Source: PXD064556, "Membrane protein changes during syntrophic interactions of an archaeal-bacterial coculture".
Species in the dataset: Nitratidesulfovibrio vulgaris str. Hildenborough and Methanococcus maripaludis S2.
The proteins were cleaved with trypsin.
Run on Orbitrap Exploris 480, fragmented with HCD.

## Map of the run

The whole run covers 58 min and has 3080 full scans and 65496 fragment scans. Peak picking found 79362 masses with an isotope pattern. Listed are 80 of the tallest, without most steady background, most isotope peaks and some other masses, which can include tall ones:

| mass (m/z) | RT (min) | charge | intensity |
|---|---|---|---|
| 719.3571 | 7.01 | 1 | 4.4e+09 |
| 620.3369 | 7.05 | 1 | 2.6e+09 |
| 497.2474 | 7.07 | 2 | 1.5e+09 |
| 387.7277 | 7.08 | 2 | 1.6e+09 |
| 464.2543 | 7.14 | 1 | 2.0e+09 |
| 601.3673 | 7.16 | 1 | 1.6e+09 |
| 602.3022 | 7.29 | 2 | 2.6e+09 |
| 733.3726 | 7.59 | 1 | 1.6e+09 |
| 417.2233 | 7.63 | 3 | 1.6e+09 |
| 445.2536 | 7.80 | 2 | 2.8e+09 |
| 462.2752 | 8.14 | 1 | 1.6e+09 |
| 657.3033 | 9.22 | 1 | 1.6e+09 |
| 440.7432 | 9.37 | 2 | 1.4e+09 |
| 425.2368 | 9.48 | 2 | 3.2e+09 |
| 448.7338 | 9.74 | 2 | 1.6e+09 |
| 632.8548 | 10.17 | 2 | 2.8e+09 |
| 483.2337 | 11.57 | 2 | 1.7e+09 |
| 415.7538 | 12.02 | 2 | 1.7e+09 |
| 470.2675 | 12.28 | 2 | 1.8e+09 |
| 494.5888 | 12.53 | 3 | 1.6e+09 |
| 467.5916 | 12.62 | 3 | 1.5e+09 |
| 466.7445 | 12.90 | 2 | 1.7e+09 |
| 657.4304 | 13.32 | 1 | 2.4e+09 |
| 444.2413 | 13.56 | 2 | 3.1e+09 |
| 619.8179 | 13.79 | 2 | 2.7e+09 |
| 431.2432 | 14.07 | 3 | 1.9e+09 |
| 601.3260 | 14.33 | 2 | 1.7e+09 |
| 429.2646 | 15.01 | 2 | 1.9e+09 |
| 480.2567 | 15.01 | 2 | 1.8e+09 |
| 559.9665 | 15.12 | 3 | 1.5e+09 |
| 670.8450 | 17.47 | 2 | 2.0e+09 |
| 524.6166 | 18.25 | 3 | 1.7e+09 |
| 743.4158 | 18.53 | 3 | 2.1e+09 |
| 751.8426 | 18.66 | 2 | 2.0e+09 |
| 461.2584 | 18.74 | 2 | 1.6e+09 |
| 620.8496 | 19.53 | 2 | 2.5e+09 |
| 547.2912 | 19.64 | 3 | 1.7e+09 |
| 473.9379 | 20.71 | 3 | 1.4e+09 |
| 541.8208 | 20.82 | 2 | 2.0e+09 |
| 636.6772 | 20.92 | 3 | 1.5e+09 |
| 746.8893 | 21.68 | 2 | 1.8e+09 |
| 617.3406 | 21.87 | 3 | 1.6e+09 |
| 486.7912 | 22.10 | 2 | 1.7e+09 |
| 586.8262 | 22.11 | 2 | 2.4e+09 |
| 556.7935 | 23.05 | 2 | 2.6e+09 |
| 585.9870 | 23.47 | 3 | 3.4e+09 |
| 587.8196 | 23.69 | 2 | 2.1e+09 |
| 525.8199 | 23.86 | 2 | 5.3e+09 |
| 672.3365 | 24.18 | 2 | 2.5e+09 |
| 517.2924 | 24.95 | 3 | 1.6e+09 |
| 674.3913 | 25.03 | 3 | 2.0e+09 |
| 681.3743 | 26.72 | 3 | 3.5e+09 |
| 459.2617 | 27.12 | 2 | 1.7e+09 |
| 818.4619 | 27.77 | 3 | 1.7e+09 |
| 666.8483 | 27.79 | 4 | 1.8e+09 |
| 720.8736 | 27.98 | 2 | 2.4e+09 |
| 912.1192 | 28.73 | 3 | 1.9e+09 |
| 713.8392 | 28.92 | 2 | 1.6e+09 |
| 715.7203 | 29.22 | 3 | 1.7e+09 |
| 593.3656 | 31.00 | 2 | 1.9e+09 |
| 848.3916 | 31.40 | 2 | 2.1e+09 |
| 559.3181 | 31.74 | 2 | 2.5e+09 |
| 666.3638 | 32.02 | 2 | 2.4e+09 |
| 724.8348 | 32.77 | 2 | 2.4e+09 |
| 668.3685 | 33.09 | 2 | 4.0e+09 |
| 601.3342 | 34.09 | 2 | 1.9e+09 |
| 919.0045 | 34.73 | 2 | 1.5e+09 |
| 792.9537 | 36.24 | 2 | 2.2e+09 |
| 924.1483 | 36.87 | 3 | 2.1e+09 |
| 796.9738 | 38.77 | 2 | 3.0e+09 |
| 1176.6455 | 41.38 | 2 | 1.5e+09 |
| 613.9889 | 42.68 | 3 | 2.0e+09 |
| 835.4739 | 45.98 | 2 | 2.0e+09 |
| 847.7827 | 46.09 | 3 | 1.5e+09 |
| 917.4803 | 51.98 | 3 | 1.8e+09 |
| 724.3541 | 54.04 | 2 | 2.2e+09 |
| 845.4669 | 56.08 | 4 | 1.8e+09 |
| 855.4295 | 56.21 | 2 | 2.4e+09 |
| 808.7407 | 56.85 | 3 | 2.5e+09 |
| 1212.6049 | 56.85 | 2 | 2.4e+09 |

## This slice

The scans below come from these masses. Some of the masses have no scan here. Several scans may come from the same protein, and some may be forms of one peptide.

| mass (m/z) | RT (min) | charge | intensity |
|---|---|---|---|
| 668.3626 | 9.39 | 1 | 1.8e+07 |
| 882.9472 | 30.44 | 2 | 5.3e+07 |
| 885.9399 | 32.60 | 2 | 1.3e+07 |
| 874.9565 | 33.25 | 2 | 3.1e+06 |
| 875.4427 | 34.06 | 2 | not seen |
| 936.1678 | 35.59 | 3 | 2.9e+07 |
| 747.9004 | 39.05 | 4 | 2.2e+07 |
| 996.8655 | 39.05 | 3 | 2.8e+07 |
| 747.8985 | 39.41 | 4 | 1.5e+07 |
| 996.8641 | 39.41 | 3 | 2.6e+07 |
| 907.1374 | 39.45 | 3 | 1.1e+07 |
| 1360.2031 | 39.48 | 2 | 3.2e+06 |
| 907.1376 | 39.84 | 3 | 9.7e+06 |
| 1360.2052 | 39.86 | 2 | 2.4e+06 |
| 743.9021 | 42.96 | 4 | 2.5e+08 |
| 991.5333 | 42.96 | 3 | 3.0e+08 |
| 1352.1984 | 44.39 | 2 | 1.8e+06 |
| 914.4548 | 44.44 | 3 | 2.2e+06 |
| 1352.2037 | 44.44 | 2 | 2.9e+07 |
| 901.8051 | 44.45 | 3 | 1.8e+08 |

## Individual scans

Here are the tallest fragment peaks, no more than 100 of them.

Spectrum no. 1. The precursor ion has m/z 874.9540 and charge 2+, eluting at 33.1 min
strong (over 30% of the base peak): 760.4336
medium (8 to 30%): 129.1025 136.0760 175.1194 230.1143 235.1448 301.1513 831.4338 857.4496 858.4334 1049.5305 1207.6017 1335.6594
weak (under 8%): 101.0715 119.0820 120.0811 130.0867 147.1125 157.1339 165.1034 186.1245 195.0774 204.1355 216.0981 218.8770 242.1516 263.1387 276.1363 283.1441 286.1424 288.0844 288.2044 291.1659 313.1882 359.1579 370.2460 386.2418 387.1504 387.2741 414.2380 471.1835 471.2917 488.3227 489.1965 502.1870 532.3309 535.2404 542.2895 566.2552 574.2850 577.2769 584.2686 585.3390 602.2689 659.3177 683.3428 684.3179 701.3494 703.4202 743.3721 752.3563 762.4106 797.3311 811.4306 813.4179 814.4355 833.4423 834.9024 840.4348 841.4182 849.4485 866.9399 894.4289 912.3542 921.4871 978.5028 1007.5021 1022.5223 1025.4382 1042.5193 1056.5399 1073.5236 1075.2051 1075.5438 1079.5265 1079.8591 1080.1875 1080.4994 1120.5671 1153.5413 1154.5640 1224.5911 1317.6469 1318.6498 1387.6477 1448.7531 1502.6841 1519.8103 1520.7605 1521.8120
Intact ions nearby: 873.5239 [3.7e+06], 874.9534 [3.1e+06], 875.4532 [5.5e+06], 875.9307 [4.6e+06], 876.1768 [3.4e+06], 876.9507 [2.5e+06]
Best candidate: TQAIQSAAESTEMLLR - near certain
Interpreted peaks: 101.0715 (imm(Q)), 175.1194 (y1), 230.1143 (b2), 283.1441 (b3-H2O), 288.2044 (y2), 301.1513 (b3), 313.1882 (internal QAI), 359.1579 (internal SAAE), 386.2418 (a4), 414.2380 (b4), 532.3309 (y4), 542.2895 (b5), 683.3428 (b7-NH3), 762.4106 (y6), 831.4338 (y7-H2O), 849.4485 (y7), 978.5028 (y8), 1049.5305 (y9), 1120.5671 (y10), 1207.6017 (y11), 1317.6469 (y12-H2O), 1318.6498 (y12-NH3), 1335.6594 (y12), 1448.7531 (y13)

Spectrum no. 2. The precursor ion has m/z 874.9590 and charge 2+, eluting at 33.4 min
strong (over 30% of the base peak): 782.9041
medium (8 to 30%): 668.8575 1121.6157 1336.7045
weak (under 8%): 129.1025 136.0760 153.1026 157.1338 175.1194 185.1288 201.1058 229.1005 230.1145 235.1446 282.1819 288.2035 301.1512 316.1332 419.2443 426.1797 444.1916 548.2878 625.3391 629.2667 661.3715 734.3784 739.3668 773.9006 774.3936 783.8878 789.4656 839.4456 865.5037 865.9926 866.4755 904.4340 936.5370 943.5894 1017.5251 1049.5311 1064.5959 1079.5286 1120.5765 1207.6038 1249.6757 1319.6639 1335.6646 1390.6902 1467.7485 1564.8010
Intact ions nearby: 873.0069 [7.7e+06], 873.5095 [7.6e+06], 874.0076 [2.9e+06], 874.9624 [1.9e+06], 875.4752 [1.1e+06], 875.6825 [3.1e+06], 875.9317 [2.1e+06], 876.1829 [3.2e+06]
Same precursor as scan 1 and at about the same time. The peaks in common include scan 1's b2, b3, y1, y2, y9, y10, y11 and y12.
Best candidate: TQAIQSAAESTEMLLR - very likely
Interpreted peaks: 175.1194 (y1), 230.1145 (b2), 288.2035 (y2), 301.1512 (b3), 661.3715 (y5), 1049.5311 (y9), 1120.5765 (y10), 1207.6038 (y11), 1335.6646 (y12)

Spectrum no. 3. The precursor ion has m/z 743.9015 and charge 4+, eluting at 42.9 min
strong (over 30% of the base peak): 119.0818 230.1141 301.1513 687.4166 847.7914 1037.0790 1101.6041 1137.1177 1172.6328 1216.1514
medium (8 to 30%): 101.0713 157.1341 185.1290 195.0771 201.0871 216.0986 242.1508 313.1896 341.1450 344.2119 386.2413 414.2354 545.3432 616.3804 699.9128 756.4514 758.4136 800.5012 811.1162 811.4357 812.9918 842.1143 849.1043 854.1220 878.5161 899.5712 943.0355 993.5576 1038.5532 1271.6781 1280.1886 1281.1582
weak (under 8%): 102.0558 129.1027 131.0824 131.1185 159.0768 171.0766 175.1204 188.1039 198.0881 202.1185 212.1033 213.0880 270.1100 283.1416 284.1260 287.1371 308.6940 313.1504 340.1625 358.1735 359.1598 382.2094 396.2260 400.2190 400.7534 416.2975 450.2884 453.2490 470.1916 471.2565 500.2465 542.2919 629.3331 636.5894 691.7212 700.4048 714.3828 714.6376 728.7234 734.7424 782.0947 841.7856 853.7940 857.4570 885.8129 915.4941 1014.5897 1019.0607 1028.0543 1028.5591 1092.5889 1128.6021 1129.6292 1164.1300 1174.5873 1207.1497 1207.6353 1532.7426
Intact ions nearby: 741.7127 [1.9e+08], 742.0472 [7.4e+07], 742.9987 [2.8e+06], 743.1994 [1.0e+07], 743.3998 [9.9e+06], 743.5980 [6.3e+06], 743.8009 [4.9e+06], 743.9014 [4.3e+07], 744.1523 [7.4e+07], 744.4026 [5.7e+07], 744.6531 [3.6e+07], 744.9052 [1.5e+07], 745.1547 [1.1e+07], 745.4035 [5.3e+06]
Against scan 2, the neutral mass is about 1223.67 Da heavier. Recurring here: scan 2's b2, b3 and y1.
Best candidate: TQAIQSAAESTEMLLRIDDVIAAEKLR - near certain
Interpreted peaks: 101.0713 (imm(Q)), 102.0558 (imm(E)), 131.0824 (internal SA-CO), 157.1341 (internal AI-CO), 159.0768 (internal SA), 175.1204 (y1), 185.1290 (internal AI), 188.1039 (internal QS-CO), 198.0881 (internal QS-H2O), 201.0871 (internal AE), 202.1185 (a2), 212.1033 (b2-H2O), 213.0880 (b2-NH3), 216.0986 (internal QS), 230.1141 (b2), 242.1508 (internal IQ), 283.1416 (b3-H2O), 284.1260 (b3-NH3), 287.1371 (internal QSA), 301.1513 (b3), 308.6940 (y5++), 313.1896 (internal QAI), 344.2119 (y6++), 358.1735 (internal QSAA), 359.1598 (internal SAAE), 386.2413 (a4), 396.2260 (b4-H2O), 400.2190 (internal AIQS), 400.7534 (y7++), 414.2354 (b4), 416.2975 (y3), 450.2884 (y8++), 500.2465 (internal RIDD), 542.2919 (b5), 545.3432 (y4), 616.3804 (y5), 629.3331 (b6), 687.4166 (y6), 691.7212 (y18+++), 699.9128 (y12++), 734.7424 (y19+++), 756.4514 (y13++), 758.4136 (y20+++), 782.0947 (y21+++), 800.5012 (y7), 811.1162 (y22+++), 812.9918 (y14++), 853.7940 (y23+++), 854.1220 (y23+++ isotope), 878.5161 (y15++), 899.5712 (y8), 943.0355 (y16++), 993.5576 (y17++), 1014.5897 (y9), 1028.5591 (y18-NH3++), 1037.0790 (y18++), 1092.5889 (y19-H2O++), 1101.6041 (y19++), 1128.6021 (y20-NH3++), 1129.6292 (y10), 1137.1177 (y20++), 1164.1300 (y21-NH3++), 1172.6328 (y21++), 1207.1497 (y22-H2O++), 1207.6353 (y22-NH3++), 1216.1514 (y22++), 1271.6781 (y23-NH3++), 1280.1886 (y23++)

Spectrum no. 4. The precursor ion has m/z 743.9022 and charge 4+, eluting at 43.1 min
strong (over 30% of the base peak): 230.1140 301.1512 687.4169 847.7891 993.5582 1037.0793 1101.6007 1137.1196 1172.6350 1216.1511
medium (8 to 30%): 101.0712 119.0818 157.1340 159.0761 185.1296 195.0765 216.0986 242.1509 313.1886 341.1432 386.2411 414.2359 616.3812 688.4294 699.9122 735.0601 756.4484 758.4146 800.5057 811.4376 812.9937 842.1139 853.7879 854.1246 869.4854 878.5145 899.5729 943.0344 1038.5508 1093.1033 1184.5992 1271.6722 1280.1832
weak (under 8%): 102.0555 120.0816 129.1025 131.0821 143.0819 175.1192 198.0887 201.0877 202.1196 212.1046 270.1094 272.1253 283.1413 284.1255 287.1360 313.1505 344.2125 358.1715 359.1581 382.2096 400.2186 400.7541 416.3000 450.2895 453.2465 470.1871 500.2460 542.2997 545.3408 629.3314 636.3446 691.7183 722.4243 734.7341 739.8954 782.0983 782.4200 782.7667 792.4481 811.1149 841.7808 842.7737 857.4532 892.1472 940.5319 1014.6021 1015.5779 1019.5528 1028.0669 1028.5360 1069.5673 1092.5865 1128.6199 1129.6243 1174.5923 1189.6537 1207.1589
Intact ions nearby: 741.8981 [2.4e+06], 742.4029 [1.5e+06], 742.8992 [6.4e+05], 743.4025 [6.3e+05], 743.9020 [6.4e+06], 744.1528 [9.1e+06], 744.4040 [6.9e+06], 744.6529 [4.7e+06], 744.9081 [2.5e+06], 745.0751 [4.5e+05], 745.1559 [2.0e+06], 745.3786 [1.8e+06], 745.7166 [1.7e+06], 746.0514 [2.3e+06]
Same precursor as scan 3 and at about the same time. Recurring here: that scan's y19+++, y20++, y20+++, y21++, y21+++, y22++, y23++ and y23+++.
Best candidate: TQAIQSAAESTEMLLRIDDVIAAEKLR - near certain
Interpreted peaks: 101.0712 (imm(Q)), 102.0555 (imm(E)), 131.0821 (internal SA-CO), 143.0819 (internal AA), 157.1340 (internal AI-CO), 159.0761 (internal SA), 175.1192 (y1), 185.1296 (internal AI), 198.0887 (internal QS-H2O), 201.0877 (internal AE), 202.1196 (a2), 212.1046 (b2-H2O), 216.0986 (internal QS), 230.1140 (b2), 242.1509 (internal IQ), 272.1253 (internal AAE), 283.1413 (b3-H2O), 284.1255 (b3-NH3), 287.1360 (internal QSA), 301.1512 (b3), 313.1886 (internal QAI), 344.2125 (y6++), 358.1715 (internal QSAA), 359.1581 (internal SAAE), 386.2411 (a4), 400.2186 (internal AIQS), 400.7541 (y7++), 414.2359 (b4), 416.3000 (y3), 450.2895 (y8++), 500.2460 (internal RIDD), 542.2997 (b5), 545.3408 (y4), 616.3812 (y5), 629.3314 (b6), 687.4169 (y6), 691.7183 (y18+++), 699.9122 (y12++), 734.7341 (y19+++), 756.4484 (y13++), 758.4146 (y20+++), 782.0983 (y21+++), 800.5057 (y7), 812.9937 (y14++), 853.7879 (y23+++), 854.1246 (y23+++ isotope), 878.5145 (y15++), 899.5729 (y8), 943.0344 (y16++), 993.5582 (y17++), 1014.6021 (y9), 1028.0669 (y18-H2O++), 1037.0793 (y18++), 1092.5865 (y19-H2O++), 1101.6007 (y19++), 1129.6243 (y10), 1137.1196 (y20++), 1172.6350 (y21++), 1207.1589 (y22-H2O++), 1216.1511 (y22++), 1271.6722 (y23-NH3++), 1280.1832 (y23++)

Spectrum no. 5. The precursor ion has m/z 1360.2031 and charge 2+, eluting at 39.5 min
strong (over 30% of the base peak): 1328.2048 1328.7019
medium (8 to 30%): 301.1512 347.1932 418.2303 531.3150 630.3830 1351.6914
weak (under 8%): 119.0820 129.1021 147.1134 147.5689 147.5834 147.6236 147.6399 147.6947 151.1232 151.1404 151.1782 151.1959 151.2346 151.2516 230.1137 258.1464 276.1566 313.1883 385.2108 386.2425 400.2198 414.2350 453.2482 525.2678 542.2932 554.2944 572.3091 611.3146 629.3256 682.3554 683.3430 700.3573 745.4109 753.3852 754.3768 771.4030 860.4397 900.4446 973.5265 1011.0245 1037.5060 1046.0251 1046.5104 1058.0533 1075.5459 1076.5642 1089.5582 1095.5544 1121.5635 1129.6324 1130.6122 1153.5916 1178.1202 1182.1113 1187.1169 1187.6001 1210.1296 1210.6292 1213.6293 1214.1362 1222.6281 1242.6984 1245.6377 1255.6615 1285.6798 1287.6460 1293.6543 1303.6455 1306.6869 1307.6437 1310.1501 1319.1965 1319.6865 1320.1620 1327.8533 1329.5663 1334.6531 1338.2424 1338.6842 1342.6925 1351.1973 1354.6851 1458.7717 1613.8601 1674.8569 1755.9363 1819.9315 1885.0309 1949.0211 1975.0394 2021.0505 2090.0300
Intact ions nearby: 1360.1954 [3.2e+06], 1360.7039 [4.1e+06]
Against scan 3, the neutral mass is about 253.19 Da lighter. Recurring here: that scan's b2, b3, b4, b5 and b6. Moved by the same mass, divided by the ion's charge: scan 3's y21++ to 1046.0251 (y19++ here), y22++ to 1089.5582 (y20++ here), y23++ to 1153.5916 (y21++ here).
Best candidate: TQAIQSAAESTEM(ox)LLRIDDVIAAEK - near certain
Interpreted peaks: 129.1021 (y1-H2O), 147.1134 (y1), 230.1137 (b2), 258.1464 (y2-H2O), 276.1566 (y2), 301.1512 (b3), 313.1883 (internal QAI), 347.1932 (y3), 385.2108 (internal IAAE), 386.2425 (a4), 400.2198 (y4-H2O), 414.2350 (b4), 418.2303 (y4), 525.2678 (b5-NH3), 531.3150 (y5), 542.2932 (b5), 611.3146 (b6-H2O), 629.3256 (b6), 630.3830 (y6), 682.3554 (b7-H2O), 683.3430 (b7-NH3), 700.3573 (b7), 745.4109 (y7), 753.3852 (b8-H2O), 754.3768 (b8-NH3), 771.4030 (b8), 860.4397 (y8), 900.4446 (b9), 973.5265 (y9), 1037.5060 (y19-NH3++), 1046.0251 (y19++), 1089.5582 (y20++), 1129.6324 (y10), 1153.5916 (y21++), 1178.1202 (y22-CH4SO++), 1187.1169 (b22++), 1210.1296 (y22++), 1210.6292 (y22++ isotope), 1213.6293 (b23-H2O++), 1214.1362 (b23-H2O++ isotope), 1222.6281 (b23++), 1242.6984 (y11), 1245.6377 (y23++), 1328.2048 (p-CH4SO++), 1328.7019 (p-CH4SO++ isotope), 1351.1973 (p-H2O++), 1351.6914 (p-NH3++), 1613.8601 (y14-H2O), 1819.9315 (y16), 1949.0211 (y17), 2090.0300 (b19)

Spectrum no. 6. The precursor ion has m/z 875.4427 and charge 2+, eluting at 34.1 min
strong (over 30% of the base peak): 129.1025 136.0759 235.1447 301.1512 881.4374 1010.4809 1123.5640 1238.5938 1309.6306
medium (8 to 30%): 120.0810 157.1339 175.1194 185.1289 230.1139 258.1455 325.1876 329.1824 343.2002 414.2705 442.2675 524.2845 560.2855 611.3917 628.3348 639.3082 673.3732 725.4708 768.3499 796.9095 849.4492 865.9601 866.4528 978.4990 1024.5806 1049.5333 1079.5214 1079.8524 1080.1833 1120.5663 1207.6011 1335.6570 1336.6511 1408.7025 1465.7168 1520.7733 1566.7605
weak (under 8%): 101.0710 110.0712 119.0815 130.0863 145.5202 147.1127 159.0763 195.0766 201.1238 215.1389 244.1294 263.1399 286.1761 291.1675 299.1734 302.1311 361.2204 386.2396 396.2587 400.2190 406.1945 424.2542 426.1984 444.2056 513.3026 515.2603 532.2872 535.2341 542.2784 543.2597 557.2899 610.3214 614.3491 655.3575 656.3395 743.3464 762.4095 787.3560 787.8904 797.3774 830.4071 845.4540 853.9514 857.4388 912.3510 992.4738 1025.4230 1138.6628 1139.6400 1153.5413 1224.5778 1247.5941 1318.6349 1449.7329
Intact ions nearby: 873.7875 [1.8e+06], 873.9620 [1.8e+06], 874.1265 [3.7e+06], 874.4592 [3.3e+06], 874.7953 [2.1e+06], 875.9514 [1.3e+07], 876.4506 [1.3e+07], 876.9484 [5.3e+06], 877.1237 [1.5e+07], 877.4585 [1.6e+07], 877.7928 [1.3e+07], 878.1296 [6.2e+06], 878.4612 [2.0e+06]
Compared with scan 2, the neutral mass is about 0.97 Da heavier. Recurring here: scan 2's b2, b3, y1, y9, y10 and y11. Moved by the same mass: that scan's y12 to 1336.6511.
Best candidate: TQAIQ(deam)SAAESTEMLLR - near certain
Interpreted peaks: 101.0710 (imm(Q)), 175.1194 (y1), 230.1139 (b2), 301.1512 (b3), 762.4095 (y6), 849.4492 (y7), 978.4990 (y8), 1049.5333 (y9), 1120.5663 (y10), 1207.6011 (y11), 1318.6349 (y12-H2O), 1336.6511 (y12), 1449.7329 (y13), 1520.7733 (y14)

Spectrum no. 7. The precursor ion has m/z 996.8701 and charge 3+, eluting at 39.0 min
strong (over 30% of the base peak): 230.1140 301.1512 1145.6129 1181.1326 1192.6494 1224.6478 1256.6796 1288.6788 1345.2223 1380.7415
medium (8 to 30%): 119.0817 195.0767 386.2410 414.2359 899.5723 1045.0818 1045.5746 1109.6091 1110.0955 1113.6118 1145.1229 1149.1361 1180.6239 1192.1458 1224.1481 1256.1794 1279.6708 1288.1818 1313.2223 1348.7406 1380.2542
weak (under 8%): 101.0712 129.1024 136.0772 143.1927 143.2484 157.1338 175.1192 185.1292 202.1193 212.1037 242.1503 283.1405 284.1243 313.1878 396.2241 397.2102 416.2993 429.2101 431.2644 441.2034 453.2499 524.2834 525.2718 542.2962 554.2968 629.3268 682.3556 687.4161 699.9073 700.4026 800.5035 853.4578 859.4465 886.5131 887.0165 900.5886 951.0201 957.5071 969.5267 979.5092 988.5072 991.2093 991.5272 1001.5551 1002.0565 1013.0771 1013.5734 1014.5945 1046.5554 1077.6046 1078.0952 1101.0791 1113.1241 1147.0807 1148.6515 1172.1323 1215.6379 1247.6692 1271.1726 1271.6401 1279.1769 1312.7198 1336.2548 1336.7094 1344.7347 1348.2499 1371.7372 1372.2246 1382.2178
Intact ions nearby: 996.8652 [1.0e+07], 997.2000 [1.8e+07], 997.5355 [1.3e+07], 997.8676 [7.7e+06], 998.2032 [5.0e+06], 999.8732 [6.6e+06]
Relative to scan 4, this peptide measures about 16.01 Da heavier. Shared peaks include that scan's b6, y1, y3, y6, y7, y8, y9 and y12++. Shifted by that mass, divided by the ion's charge: scan 4's y15++ to 886.5131, y16++ to 951.0201, y17++ to 1001.5551, y18++ to 1045.0818, y19++ to 1109.6091.
Best candidate: TQAIQSAAESTEM(ox)LLRIDDVIAAEKLR - near certain
Interpreted peaks: 101.0712 (imm(Q)), 175.1192 (y1), 202.1193 (a2), 212.1037 (b2-H2O), 230.1140 (b2), 283.1405 (b3-H2O), 284.1243 (b3-NH3), 301.1512 (b3), 313.1878 (internal QAI), 386.2410 (a4), 396.2241 (b4-H2O), 397.2102 (b4-NH3), 414.2359 (b4), 416.2993 (y3), 524.2834 (b5-H2O), 525.2718 (b5-NH3), 542.2962 (b5), 629.3268 (b6), 682.3556 (b7-H2O), 687.4161 (y6), 699.9073 (y12++), 700.4026 (y12++ isotope), 800.5035 (y7), 886.5131 (y15++), 887.0165 (y15++ isotope), 899.5723 (y8), 951.0201 (y16++), 1001.5551 (y17++), 1013.0771 (y18-CH4SO++), 1013.5734 (y18-CH4SO++ isotope), 1014.5945 (y9), 1045.0818 (y18++), 1045.5746 (y18++ isotope), 1101.0791 (y19-NH3++), 1109.6091 (y19++), 1145.1229 (y20++), 1172.1323 (y21-NH3++), 1180.6239 (y21++), 1192.1458 (y22-CH4SO++), 1192.6494 (y22-CH4SO++ isotope), 1215.6379 (y22-NH3++), 1224.1481 (y22++), 1256.1794 (y23-CH4SO++), 1279.1769 (y23-H2O++), 1279.6708 (y23-NH3++), 1288.1818 (y23++), 1312.7198 (y24-CH4SO++), 1344.7347 (y24++), 1371.7372 (y25-NH3++), 1380.2542 (y25++)

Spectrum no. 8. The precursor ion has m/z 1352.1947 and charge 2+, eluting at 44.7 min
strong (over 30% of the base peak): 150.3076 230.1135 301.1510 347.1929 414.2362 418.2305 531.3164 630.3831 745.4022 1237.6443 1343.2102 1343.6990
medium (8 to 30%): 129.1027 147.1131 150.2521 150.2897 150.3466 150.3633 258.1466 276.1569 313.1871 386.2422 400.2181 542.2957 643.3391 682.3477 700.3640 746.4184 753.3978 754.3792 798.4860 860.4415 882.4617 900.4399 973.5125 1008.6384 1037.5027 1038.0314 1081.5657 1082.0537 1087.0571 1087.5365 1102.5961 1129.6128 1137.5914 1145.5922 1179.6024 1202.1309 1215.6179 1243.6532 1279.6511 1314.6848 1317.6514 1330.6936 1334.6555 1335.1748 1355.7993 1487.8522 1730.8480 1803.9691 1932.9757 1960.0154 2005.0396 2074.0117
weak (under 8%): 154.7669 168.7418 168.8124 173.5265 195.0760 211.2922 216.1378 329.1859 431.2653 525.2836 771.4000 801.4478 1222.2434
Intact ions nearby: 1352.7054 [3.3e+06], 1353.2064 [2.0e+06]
Against scan 5, the neutral mass is about 16.02 Da lighter. Shared peaks include that scan's y3, y4, y5, y6, y7, y8, y9 and y10. Moved by the same mass, divided by the ion's charge: that scan's b19 to 2074.0117, y17 to 1932.9757, y19++ to 1038.0314, y20++ to 1081.5657, y21++ to 1145.5922.
Best candidate: TQAIQSAAESTEMLLRIDDVIAAEK - very likely
Interpreted peaks: 129.1027 (y1-H2O), 147.1131 (y1), 230.1135 (b2), 258.1466 (y2-H2O), 276.1569 (y2), 301.1510 (b3), 313.1871 (internal QAI), 329.1859 (y3-H2O), 347.1929 (y3), 386.2422 (a4), 400.2181 (y4-H2O), 414.2362 (b4), 418.2305 (y4), 531.3164 (y5), 542.2957 (b5), 630.3831 (y6), 682.3477 (b7-H2O), 700.3640 (b7), 745.4022 (y7), 753.3978 (b8-H2O), 754.3792 (b8-NH3), 771.4000 (b8), 860.4415 (y8), 900.4399 (b9), 973.5125 (y9), 1037.5027 (b19++), 1038.0314 (y19++), 1081.5657 (y20++), 1087.0571 (b20++), 1129.6128 (y10), 1145.5922 (y21++), 1202.1309 (y22++), 1237.6443 (y23++), 1343.2102 (p-H2O++), 1343.6990 (p-NH3++), 1355.7993 (y12), 1730.8480 (b16), 1803.9691 (y16), 1932.9757 (y17), 2074.0117 (b19)

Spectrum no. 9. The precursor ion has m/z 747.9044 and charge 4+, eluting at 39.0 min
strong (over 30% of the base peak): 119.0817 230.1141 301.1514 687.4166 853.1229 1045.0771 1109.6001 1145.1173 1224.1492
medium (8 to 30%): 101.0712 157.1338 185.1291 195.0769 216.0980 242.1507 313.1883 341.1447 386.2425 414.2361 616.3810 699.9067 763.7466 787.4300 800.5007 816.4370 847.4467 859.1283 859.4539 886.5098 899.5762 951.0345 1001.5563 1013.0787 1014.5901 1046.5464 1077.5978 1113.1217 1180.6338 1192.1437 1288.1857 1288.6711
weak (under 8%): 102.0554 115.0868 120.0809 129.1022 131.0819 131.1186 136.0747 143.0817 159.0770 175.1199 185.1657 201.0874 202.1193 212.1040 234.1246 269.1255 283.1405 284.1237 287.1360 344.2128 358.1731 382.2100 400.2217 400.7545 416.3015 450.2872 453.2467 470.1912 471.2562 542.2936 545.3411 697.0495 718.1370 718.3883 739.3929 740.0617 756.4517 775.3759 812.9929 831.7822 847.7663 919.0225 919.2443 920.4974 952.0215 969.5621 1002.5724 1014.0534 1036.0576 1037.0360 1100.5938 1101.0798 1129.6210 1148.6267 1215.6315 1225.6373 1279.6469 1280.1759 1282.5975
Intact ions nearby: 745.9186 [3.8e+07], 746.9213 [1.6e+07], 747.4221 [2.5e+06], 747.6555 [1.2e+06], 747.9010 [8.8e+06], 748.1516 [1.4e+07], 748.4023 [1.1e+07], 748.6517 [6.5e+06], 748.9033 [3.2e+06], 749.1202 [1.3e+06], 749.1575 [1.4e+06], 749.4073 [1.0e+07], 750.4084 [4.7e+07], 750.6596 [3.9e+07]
The same neutral mass as scan 7, in a different charge state and at about the same time. The peaks in common include scan 7's y16++, y17++, y18++, y19++, y20++, y21++, y22++ and y23++.
Best candidate: TQAIQSAAESTEM(ox)LLRIDDVIAAEKLR - near certain
Interpreted peaks: 101.0712 (imm(Q)), 102.0554 (imm(E)), 115.0868 (internal AA-CO), 131.0819 (internal SA-CO), 143.0817 (internal AA), 157.1338 (internal AI-CO), 159.0770 (internal SA), 175.1199 (y1), 185.1291 (internal AI), 201.0874 (internal AE), 202.1193 (a2), 212.1040 (b2-H2O), 216.0980 (internal QS), 230.1141 (b2), 242.1507 (internal IQ), 269.1255 (internal QSA-H2O), 283.1405 (b3-H2O), 284.1237 (b3-NH3), 287.1360 (internal QSA), 301.1514 (b3), 313.1883 (internal QAI), 344.2128 (y6++), 358.1731 (internal QSAA), 386.2425 (a4), 400.2217 (internal AIQS), 400.7545 (y7++), 414.2361 (b4), 416.3015 (y3), 450.2872 (y8++), 542.2936 (b5), 545.3411 (y4), 616.3810 (y5), 687.4166 (y6), 697.0495 (y18+++), 699.9067 (y12++), 740.0617 (y19+++), 756.4517 (y13++), 763.7466 (y20+++), 787.4300 (y21+++), 800.5007 (y7), 812.9929 (y14++), 816.4370 (y22+++), 859.1283 (y23+++), 886.5098 (y15++), 899.5762 (y8), 920.4974 (y25+++), 951.0345 (y16++), 969.5621 (y17-CH4SO++), 1001.5563 (y17++), 1013.0787 (y18-CH4SO++), 1014.5901 (y9), 1036.0576 (y18-H2O++), 1045.0771 (y18++), 1077.5978 (y19-CH4SO++), 1100.5938 (y19-H2O++), 1101.0798 (y19-NH3++), 1109.6001 (y19++), 1113.1217 (y20-CH4SO++), 1129.6210 (y10), 1145.1173 (y20++), 1148.6267 (y21-CH4SO++), 1180.6338 (y21++), 1192.1437 (y22-CH4SO++), 1215.6315 (y22-NH3++), 1224.1492 (y22++), 1279.6469 (y23-NH3++), 1288.1857 (y23++)

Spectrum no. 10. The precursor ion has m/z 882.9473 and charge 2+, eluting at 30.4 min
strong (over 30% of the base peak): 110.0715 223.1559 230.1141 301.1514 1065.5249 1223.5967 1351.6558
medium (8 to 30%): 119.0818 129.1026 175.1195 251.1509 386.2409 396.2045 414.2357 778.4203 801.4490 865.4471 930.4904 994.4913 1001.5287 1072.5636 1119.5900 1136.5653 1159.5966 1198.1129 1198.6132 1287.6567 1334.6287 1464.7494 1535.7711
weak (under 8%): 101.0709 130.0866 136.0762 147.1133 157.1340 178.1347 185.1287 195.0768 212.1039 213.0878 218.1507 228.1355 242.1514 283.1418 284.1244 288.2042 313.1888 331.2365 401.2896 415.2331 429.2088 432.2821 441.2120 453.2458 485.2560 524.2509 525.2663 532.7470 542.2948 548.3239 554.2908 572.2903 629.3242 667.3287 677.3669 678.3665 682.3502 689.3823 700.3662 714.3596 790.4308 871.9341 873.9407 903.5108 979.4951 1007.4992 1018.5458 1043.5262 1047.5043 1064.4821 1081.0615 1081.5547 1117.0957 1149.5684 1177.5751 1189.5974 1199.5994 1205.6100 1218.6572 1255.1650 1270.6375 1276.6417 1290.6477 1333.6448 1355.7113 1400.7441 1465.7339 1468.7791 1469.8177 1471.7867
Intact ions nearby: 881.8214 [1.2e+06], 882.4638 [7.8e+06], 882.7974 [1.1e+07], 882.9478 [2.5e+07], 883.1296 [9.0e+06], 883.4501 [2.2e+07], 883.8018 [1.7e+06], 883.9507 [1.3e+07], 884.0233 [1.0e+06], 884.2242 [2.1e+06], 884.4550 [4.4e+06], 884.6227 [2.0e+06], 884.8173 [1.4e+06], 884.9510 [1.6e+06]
Relative to scan 2, the neutral mass is about 15.98 Da heavier. The peaks in common include scan 2's b2, b3, y1 and y2. Moved by the same mass: scan 2's y9 to 1065.5249, y10 to 1136.5653, y11 to 1223.5967, y12 to 1351.6558.
Best candidate: TQAIQSAAESTEM(ox)LLR - near certain
Interpreted peaks: 101.0709 (imm(Q)), 157.1340 (internal AI-CO), 175.1195 (y1), 185.1287 (internal AI), 212.1039 (b2-H2O), 213.0878 (b2-NH3), 230.1141 (b2), 242.1514 (internal IQ), 283.1418 (b3-H2O), 284.1244 (b3-NH3), 288.2042 (y2), 301.1514 (b3), 313.1888 (internal QAI), 386.2409 (a4), 401.2896 (y3), 414.2357 (b4), 525.2663 (b5-NH3), 542.2948 (b5), 548.3239 (y4), 629.3242 (b6), 667.3287 (y12-H2O++), 677.3669 (y5), 682.3502 (b7-H2O), 700.3662 (b7), 778.4203 (y6), 801.4490 (y7-CH4SO), 865.4471 (y7), 873.9407 (p-H2O++), 930.4904 (y8-CH4SO), 994.4913 (y8), 1001.5287 (y9-CH4SO), 1065.5249 (y9), 1072.5636 (y10-CH4SO), 1136.5653 (y10), 1159.5966 (y11-CH4SO), 1223.5967 (y11), 1287.6567 (y12-CH4SO), 1333.6448 (y12-H2O), 1334.6287 (y12-NH3), 1351.6558 (y12), 1400.7441 (y13-CH4SO), 1464.7494 (y13), 1471.7867 (y14-CH4SO), 1535.7711 (y14)

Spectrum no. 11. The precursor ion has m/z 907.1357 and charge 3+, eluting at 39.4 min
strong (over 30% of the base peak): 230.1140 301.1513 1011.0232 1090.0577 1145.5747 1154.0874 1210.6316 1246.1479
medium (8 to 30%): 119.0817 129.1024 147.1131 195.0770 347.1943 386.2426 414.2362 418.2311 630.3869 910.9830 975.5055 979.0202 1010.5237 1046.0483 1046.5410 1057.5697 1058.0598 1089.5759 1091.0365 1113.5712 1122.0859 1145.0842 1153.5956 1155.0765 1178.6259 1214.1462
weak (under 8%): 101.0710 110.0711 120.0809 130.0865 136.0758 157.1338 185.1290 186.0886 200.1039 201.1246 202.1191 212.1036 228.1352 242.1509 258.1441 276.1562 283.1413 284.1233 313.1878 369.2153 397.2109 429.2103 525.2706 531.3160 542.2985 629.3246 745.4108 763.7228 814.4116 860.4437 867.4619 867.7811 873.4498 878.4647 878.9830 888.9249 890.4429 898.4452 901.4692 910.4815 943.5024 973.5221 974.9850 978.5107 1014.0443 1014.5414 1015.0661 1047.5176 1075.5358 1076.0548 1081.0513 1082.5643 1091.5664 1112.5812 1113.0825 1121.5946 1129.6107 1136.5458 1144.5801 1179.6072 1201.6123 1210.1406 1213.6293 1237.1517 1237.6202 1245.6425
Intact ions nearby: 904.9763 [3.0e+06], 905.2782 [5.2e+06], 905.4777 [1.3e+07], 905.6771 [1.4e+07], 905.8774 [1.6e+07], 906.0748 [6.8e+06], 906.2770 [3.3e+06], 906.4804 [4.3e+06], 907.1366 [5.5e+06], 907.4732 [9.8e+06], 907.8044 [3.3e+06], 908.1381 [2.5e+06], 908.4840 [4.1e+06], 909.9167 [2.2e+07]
Same neutral mass as scan 5, at another charge and at about the same time. The peaks in common include scan 5's y7, y8, y9, y10, y19++, y21++, y22++ and y23++.
Best candidate: TQAIQSAAESTEM(ox)LLRIDDVIAAEK - near certain
Interpreted peaks: 101.0710 (imm(Q)), 129.1024 (y1-H2O), 130.0865 (y1-NH3), 147.1131 (y1), 202.1191 (a2), 212.1036 (b2-H2O), 230.1140 (b2), 258.1441 (y2-H2O), 276.1562 (y2), 283.1413 (b3-H2O), 284.1233 (b3-NH3), 301.1513 (b3), 313.1878 (internal QAI), 347.1943 (y3), 386.2426 (a4), 397.2109 (b4-NH3), 414.2362 (b4), 418.2311 (y4), 525.2706 (b5-NH3), 531.3160 (y5), 542.2985 (b5), 629.3246 (b6), 630.3869 (y6), 745.4108 (y7), 860.4437 (y8), 873.4498 (y24+++), 901.4692 (p-NH3+++), 910.4815 (y16++), 973.5221 (y9), 1010.5237 (y18++), 1014.0443 (y19-CH4SO++), 1014.5414 (y19-CH4SO++ isotope), 1046.0483 (y19++), 1081.0513 (y20-NH3++), 1129.6107 (y10), 1144.5801 (y21-H2O++), 1145.0842 (y21-NH3++), 1153.5956 (y21++), 1201.6123 (y22-NH3++), 1210.1406 (y22++), 1213.6293 (b23-H2O++), 1245.6425 (y23++)

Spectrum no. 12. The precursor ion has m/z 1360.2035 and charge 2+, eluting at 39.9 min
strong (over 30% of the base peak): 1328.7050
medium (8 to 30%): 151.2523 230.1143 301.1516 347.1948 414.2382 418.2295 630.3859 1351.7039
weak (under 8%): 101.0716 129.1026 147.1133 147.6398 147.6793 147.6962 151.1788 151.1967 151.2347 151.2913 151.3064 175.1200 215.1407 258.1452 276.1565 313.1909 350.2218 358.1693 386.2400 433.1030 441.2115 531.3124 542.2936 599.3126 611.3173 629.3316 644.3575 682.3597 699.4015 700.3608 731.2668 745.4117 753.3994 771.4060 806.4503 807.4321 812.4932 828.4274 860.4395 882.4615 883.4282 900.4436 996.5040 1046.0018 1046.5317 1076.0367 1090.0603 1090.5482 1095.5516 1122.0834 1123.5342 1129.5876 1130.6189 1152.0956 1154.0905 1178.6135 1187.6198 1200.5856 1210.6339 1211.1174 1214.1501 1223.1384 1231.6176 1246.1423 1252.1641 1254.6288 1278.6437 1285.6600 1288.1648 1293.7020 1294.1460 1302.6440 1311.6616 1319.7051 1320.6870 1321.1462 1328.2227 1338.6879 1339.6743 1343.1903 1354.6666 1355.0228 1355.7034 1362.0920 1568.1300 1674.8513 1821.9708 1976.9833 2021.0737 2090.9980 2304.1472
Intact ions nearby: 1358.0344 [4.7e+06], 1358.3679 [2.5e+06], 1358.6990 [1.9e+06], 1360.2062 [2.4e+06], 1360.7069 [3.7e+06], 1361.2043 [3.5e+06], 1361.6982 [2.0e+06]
Same precursor as scan 5 and at about the same time. Shared peaks include that scan's y1, y2, y3, y4, y5, y6, y7 and y8.
Best candidate: TQAIQSAAESTEM(ox)LLRIDDVIAAEK - near certain
Interpreted peaks: 101.0716 (imm(Q)), 129.1026 (y1-H2O), 147.1133 (y1), 230.1143 (b2), 258.1452 (y2-H2O), 276.1565 (y2), 301.1516 (b3), 313.1909 (internal QAI), 347.1948 (y3), 386.2400 (a4), 414.2382 (b4), 418.2295 (y4), 531.3124 (y5), 542.2936 (b5), 611.3173 (b6-H2O), 629.3316 (b6), 630.3859 (y6), 682.3597 (b7-H2O), 700.3608 (b7), 745.4117 (y7), 753.3994 (b8-H2O), 771.4060 (b8), 807.4321 (y14-H2O++), 860.4395 (y8), 883.4282 (b9-NH3), 900.4436 (b9), 1278.6437 (b24-NH3++), 1351.7039 (p-NH3++)

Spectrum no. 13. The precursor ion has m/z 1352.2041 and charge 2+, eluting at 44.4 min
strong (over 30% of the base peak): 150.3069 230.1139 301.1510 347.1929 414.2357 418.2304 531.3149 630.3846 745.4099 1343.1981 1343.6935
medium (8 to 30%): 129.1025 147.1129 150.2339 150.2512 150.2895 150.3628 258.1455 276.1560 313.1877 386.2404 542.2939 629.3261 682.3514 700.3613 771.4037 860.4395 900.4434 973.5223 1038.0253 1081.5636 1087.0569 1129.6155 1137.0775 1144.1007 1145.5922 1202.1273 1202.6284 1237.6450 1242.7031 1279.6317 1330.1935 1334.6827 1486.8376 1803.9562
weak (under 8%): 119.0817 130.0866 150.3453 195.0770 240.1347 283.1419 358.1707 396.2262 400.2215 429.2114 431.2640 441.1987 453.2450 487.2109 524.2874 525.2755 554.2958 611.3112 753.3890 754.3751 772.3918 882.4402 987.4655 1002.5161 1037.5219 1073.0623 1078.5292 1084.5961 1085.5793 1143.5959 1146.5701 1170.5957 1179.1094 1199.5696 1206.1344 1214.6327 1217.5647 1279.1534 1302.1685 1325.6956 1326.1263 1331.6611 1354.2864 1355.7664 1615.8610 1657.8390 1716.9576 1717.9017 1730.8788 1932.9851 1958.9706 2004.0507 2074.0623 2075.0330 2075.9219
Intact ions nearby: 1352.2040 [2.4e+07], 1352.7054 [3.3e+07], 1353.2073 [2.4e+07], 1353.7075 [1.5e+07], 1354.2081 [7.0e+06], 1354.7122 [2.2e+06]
Same precursor as scan 8 and at about the same time. Shared peaks include scan 8's y10, y16, y17, y19++, y20++, y21++, y22++ and y23++.
Best candidate: TQAIQSAAESTEMLLRIDDVIAAEK - near certain
Interpreted peaks: 129.1025 (y1-H2O), 130.0866 (y1-NH3), 147.1129 (y1), 230.1139 (b2), 258.1455 (y2-H2O), 276.1560 (y2), 283.1419 (b3-H2O), 301.1510 (b3), 313.1877 (internal QAI), 347.1929 (y3), 358.1707 (internal QSAA), 386.2404 (a4), 396.2262 (b4-H2O), 400.2215 (y4-H2O), 414.2357 (b4), 418.2304 (y4), 524.2874 (b5-H2O), 525.2755 (b5-NH3), 531.3149 (y5), 542.2939 (b5), 611.3112 (b6-H2O), 629.3261 (b6), 630.3846 (y6), 682.3514 (b7-H2O), 700.3613 (b7), 745.4099 (y7), 753.3890 (b8-H2O), 754.3751 (b8-NH3), 771.4037 (b8), 860.4395 (y8), 882.4402 (b9-H2O), 900.4434 (b9), 973.5223 (y9), 987.4655 (b10), 1002.5161 (y18++), 1037.5219 (b19++), 1038.0253 (y19++), 1073.0623 (y20-NH3++), 1078.5292 (b20-NH3++), 1081.5636 (y20++), 1087.0569 (b20++), 1129.6155 (y10), 1137.0775 (y21-NH3++), 1143.5959 (b21++), 1144.1007 (b21++ isotope), 1145.5922 (y21++), 1170.5957 (b22-NH3++), 1179.1094 (b22++), 1199.5696 (b12-H2O), 1202.1273 (y22++), 1202.6284 (y22++ isotope), 1214.6327 (b23++), 1217.5647 (b12), 1237.6450 (y23++), 1242.7031 (y11), 1279.1534 (b24++), 1343.1981 (p-H2O++), 1343.6935 (p-NH3++), 1486.8376 (y13), 1615.8610 (y14), 1730.8788 (b16), 1803.9562 (y16), 1932.9851 (y17), 1958.9706 (b18), 2004.0507 (y18)

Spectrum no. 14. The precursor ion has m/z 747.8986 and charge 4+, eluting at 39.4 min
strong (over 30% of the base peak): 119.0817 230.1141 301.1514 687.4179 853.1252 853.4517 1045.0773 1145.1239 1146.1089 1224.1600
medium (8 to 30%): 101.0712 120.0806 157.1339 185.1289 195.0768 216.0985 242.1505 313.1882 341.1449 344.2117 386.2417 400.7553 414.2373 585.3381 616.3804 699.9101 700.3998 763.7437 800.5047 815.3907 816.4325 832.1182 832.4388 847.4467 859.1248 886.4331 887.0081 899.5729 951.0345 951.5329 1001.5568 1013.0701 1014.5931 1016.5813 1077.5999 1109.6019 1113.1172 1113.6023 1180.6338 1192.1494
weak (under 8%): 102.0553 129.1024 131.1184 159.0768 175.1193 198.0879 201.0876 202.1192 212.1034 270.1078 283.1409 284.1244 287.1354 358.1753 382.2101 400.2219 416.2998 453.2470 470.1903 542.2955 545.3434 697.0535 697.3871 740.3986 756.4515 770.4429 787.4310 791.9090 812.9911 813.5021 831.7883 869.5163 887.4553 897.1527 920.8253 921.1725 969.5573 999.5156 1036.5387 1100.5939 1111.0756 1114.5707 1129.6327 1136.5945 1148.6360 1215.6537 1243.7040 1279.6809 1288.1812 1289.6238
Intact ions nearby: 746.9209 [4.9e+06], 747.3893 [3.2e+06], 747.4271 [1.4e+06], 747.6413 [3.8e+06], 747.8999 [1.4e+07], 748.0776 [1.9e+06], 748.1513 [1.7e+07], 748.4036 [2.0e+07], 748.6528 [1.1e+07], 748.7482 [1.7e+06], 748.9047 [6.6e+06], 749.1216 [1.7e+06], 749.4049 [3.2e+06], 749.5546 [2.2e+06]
Same neutral mass as scan 7, in a different charge state and at about the same time. Shared peaks include that scan's y16++, y17++, y18++, y19++, y20++, y21++, y22++ and y23++.
Best candidate: TQAIQSAAESTEM(ox)LLRIDDVIAAEKLR - near certain
Interpreted peaks: 101.0712 (imm(Q)), 102.0553 (imm(E)), 157.1339 (internal AI-CO), 159.0768 (internal SA), 175.1193 (y1), 185.1289 (internal AI), 198.0879 (internal QS-H2O), 201.0876 (internal AE), 202.1192 (a2), 212.1034 (b2-H2O), 216.0985 (internal QS), 230.1141 (b2), 242.1505 (internal IQ), 283.1409 (b3-H2O), 284.1244 (b3-NH3), 287.1354 (internal QSA), 301.1514 (b3), 313.1882 (internal QAI), 344.2117 (y6++), 358.1753 (internal QSAA), 386.2417 (a4), 400.2219 (internal AIQS), 400.7553 (y7++), 414.2373 (b4), 416.2998 (y3), 542.2955 (b5), 545.3434 (y4), 616.3804 (y5), 687.4179 (y6), 697.0535 (y18+++), 697.3871 (y18+++ isotope), 699.9101 (y12++), 756.4515 (y13++), 763.7437 (y20+++), 787.4310 (y21+++), 800.5047 (y7), 812.9911 (y14++), 816.4325 (y22+++), 859.1248 (y23+++), 899.5729 (y8), 951.0345 (y16++), 951.5329 (y16++ isotope), 969.5573 (y17-CH4SO++), 1001.5568 (y17++), 1013.0701 (y18-CH4SO++), 1014.5931 (y9), 1045.0773 (y18++), 1077.5999 (y19-CH4SO++), 1100.5939 (y19-H2O++), 1109.6019 (y19++), 1113.1172 (y20-CH4SO++), 1129.6327 (y10), 1136.5945 (y20-NH3++), 1145.1239 (y20++), 1148.6360 (y21-CH4SO++), 1180.6338 (y21++), 1192.1494 (y22-CH4SO++), 1215.6537 (y22-NH3++), 1224.1600 (y22++), 1279.6809 (y23-NH3++), 1288.1812 (y23++)

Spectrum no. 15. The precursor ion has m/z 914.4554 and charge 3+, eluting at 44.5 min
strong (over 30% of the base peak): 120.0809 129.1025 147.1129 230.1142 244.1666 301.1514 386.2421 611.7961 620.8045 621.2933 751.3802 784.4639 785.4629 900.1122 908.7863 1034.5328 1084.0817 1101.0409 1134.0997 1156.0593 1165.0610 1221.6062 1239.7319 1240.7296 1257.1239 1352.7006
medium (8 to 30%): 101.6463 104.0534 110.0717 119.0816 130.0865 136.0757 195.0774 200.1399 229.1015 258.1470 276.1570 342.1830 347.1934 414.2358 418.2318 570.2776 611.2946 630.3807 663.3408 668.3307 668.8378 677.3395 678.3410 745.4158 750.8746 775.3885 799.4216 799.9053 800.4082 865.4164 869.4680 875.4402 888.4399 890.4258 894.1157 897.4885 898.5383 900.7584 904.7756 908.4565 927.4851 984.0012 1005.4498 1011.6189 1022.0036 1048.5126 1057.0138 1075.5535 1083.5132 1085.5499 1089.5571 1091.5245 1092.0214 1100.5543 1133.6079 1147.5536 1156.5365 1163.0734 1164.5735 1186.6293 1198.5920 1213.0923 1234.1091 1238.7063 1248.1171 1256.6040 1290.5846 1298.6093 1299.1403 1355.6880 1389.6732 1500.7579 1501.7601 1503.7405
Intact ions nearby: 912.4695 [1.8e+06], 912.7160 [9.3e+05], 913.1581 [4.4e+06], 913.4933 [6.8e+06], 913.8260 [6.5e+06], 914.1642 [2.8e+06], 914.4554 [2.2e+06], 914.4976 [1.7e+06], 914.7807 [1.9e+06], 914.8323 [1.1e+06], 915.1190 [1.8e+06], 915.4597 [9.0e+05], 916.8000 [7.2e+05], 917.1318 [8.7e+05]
Best candidate: TQAIQSAAESTEMLLRIDDVIAAEK and a potassium ion in place of a proton (+37.956 Da), position not fixed by the fragments - toss-up
Interpreted peaks: 104.0534 (imm(M)), 129.1025 (y1-H2O), 130.0865 (y1-NH3), 147.1129 (y1), 230.1142 (b2), 258.1470 (y2-H2O), 276.1570 (y2), 301.1514 (b3), 347.1934 (y3), 386.2421 (a4), 414.2358 (b4), 418.2318 (y4), 630.3807 (y6), 745.4158 (y7), 799.4216 (y14-H2O++), 908.4565 (p-H2O+++), 908.7863 (p-NH3+++), 1048.5126 (y19-NH3++), 1057.0138 (y19++), 1091.5245 (y20-H2O++), 1092.0214 (y20-NH3++), 1156.0593 (y21-NH3++), 1164.5735 (y21++), 1248.1171 (y23-NH3++), 1256.6040 (y23++)

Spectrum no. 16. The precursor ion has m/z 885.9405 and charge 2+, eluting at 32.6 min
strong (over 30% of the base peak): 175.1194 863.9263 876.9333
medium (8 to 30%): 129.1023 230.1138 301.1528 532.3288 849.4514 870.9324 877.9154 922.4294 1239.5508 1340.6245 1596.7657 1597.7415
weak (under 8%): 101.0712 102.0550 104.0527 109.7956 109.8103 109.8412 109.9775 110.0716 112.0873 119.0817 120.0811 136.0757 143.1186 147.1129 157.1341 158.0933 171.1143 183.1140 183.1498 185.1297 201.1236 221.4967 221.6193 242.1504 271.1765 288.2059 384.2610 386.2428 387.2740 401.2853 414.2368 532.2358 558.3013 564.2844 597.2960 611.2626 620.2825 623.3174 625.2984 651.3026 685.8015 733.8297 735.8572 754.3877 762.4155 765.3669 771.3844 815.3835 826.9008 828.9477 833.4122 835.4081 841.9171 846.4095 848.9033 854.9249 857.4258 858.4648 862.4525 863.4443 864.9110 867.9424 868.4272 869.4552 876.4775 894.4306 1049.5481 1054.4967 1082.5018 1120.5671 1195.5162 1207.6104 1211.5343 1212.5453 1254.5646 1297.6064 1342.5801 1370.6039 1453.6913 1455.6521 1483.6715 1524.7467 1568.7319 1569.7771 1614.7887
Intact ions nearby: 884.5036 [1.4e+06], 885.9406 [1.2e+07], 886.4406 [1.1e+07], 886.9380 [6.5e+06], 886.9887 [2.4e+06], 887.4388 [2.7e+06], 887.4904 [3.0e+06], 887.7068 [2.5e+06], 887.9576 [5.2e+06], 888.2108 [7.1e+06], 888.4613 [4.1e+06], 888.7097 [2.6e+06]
Best candidate: unknown

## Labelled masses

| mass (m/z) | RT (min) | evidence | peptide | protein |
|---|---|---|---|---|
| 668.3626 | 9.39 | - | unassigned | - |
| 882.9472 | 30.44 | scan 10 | TQAIQSAAESTEM(ox)LLR | groL |
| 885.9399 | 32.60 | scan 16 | unassigned | - |
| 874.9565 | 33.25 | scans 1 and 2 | TQAIQSAAESTEMLLR | groL |
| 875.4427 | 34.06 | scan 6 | TQAIQ(deam)SAAESTEMLLR | groL |
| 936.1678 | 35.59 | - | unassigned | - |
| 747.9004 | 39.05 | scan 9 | TQAIQSAAESTEM(ox)LLRIDDVIAAEKLR | groL |
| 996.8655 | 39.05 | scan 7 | TQAIQSAAESTEM(ox)LLRIDDVIAAEKLR | groL |
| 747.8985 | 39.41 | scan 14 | TQAIQSAAESTEM(ox)LLRIDDVIAAEKLR | groL |
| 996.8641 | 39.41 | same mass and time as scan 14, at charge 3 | TQAIQSAAESTEM(ox)LLRIDDVIAAEKLR | groL |
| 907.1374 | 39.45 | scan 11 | TQAIQSAAESTEM(ox)LLRIDDVIAAEK | groL |
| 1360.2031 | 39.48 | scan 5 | TQAIQSAAESTEM(ox)LLRIDDVIAAEK | groL |
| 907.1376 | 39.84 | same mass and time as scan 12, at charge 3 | TQAIQSAAESTEM(ox)LLRIDDVIAAEK | groL |
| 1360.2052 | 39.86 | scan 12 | TQAIQSAAESTEM(ox)LLRIDDVIAAEK | groL |
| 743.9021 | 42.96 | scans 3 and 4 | TQAIQSAAESTEMLLRIDDVIAAEKLR | groL |
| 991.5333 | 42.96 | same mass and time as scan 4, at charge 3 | TQAIQSAAESTEMLLRIDDVIAAEKLR | groL |
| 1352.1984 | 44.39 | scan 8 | TQAIQSAAESTEMLLRIDDVIAAEK | groL |
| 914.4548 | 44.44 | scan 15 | TQAIQSAAESTEMLLRIDDVIAAEK and a potassium ion in place of a proton (+37.956 Da), position not fixed by the fragments (only a guess) | groL, if the peptide is right |
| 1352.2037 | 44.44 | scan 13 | TQAIQSAAESTEMLLRIDDVIAAEK | groL |
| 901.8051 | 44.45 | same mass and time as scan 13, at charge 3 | TQAIQSAAESTEMLLRIDDVIAAEK | groL |

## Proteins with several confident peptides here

- Scans 1, 2, 3, 4, 5, 6, 7, 8, 9, 10, 11, 12, 13 and 14: 3 peptides of Thermosome subunit (groL, A0A2L1CBG1). These scans cover residues 496-522 of its 543 residues. Scan 15 may belong here too.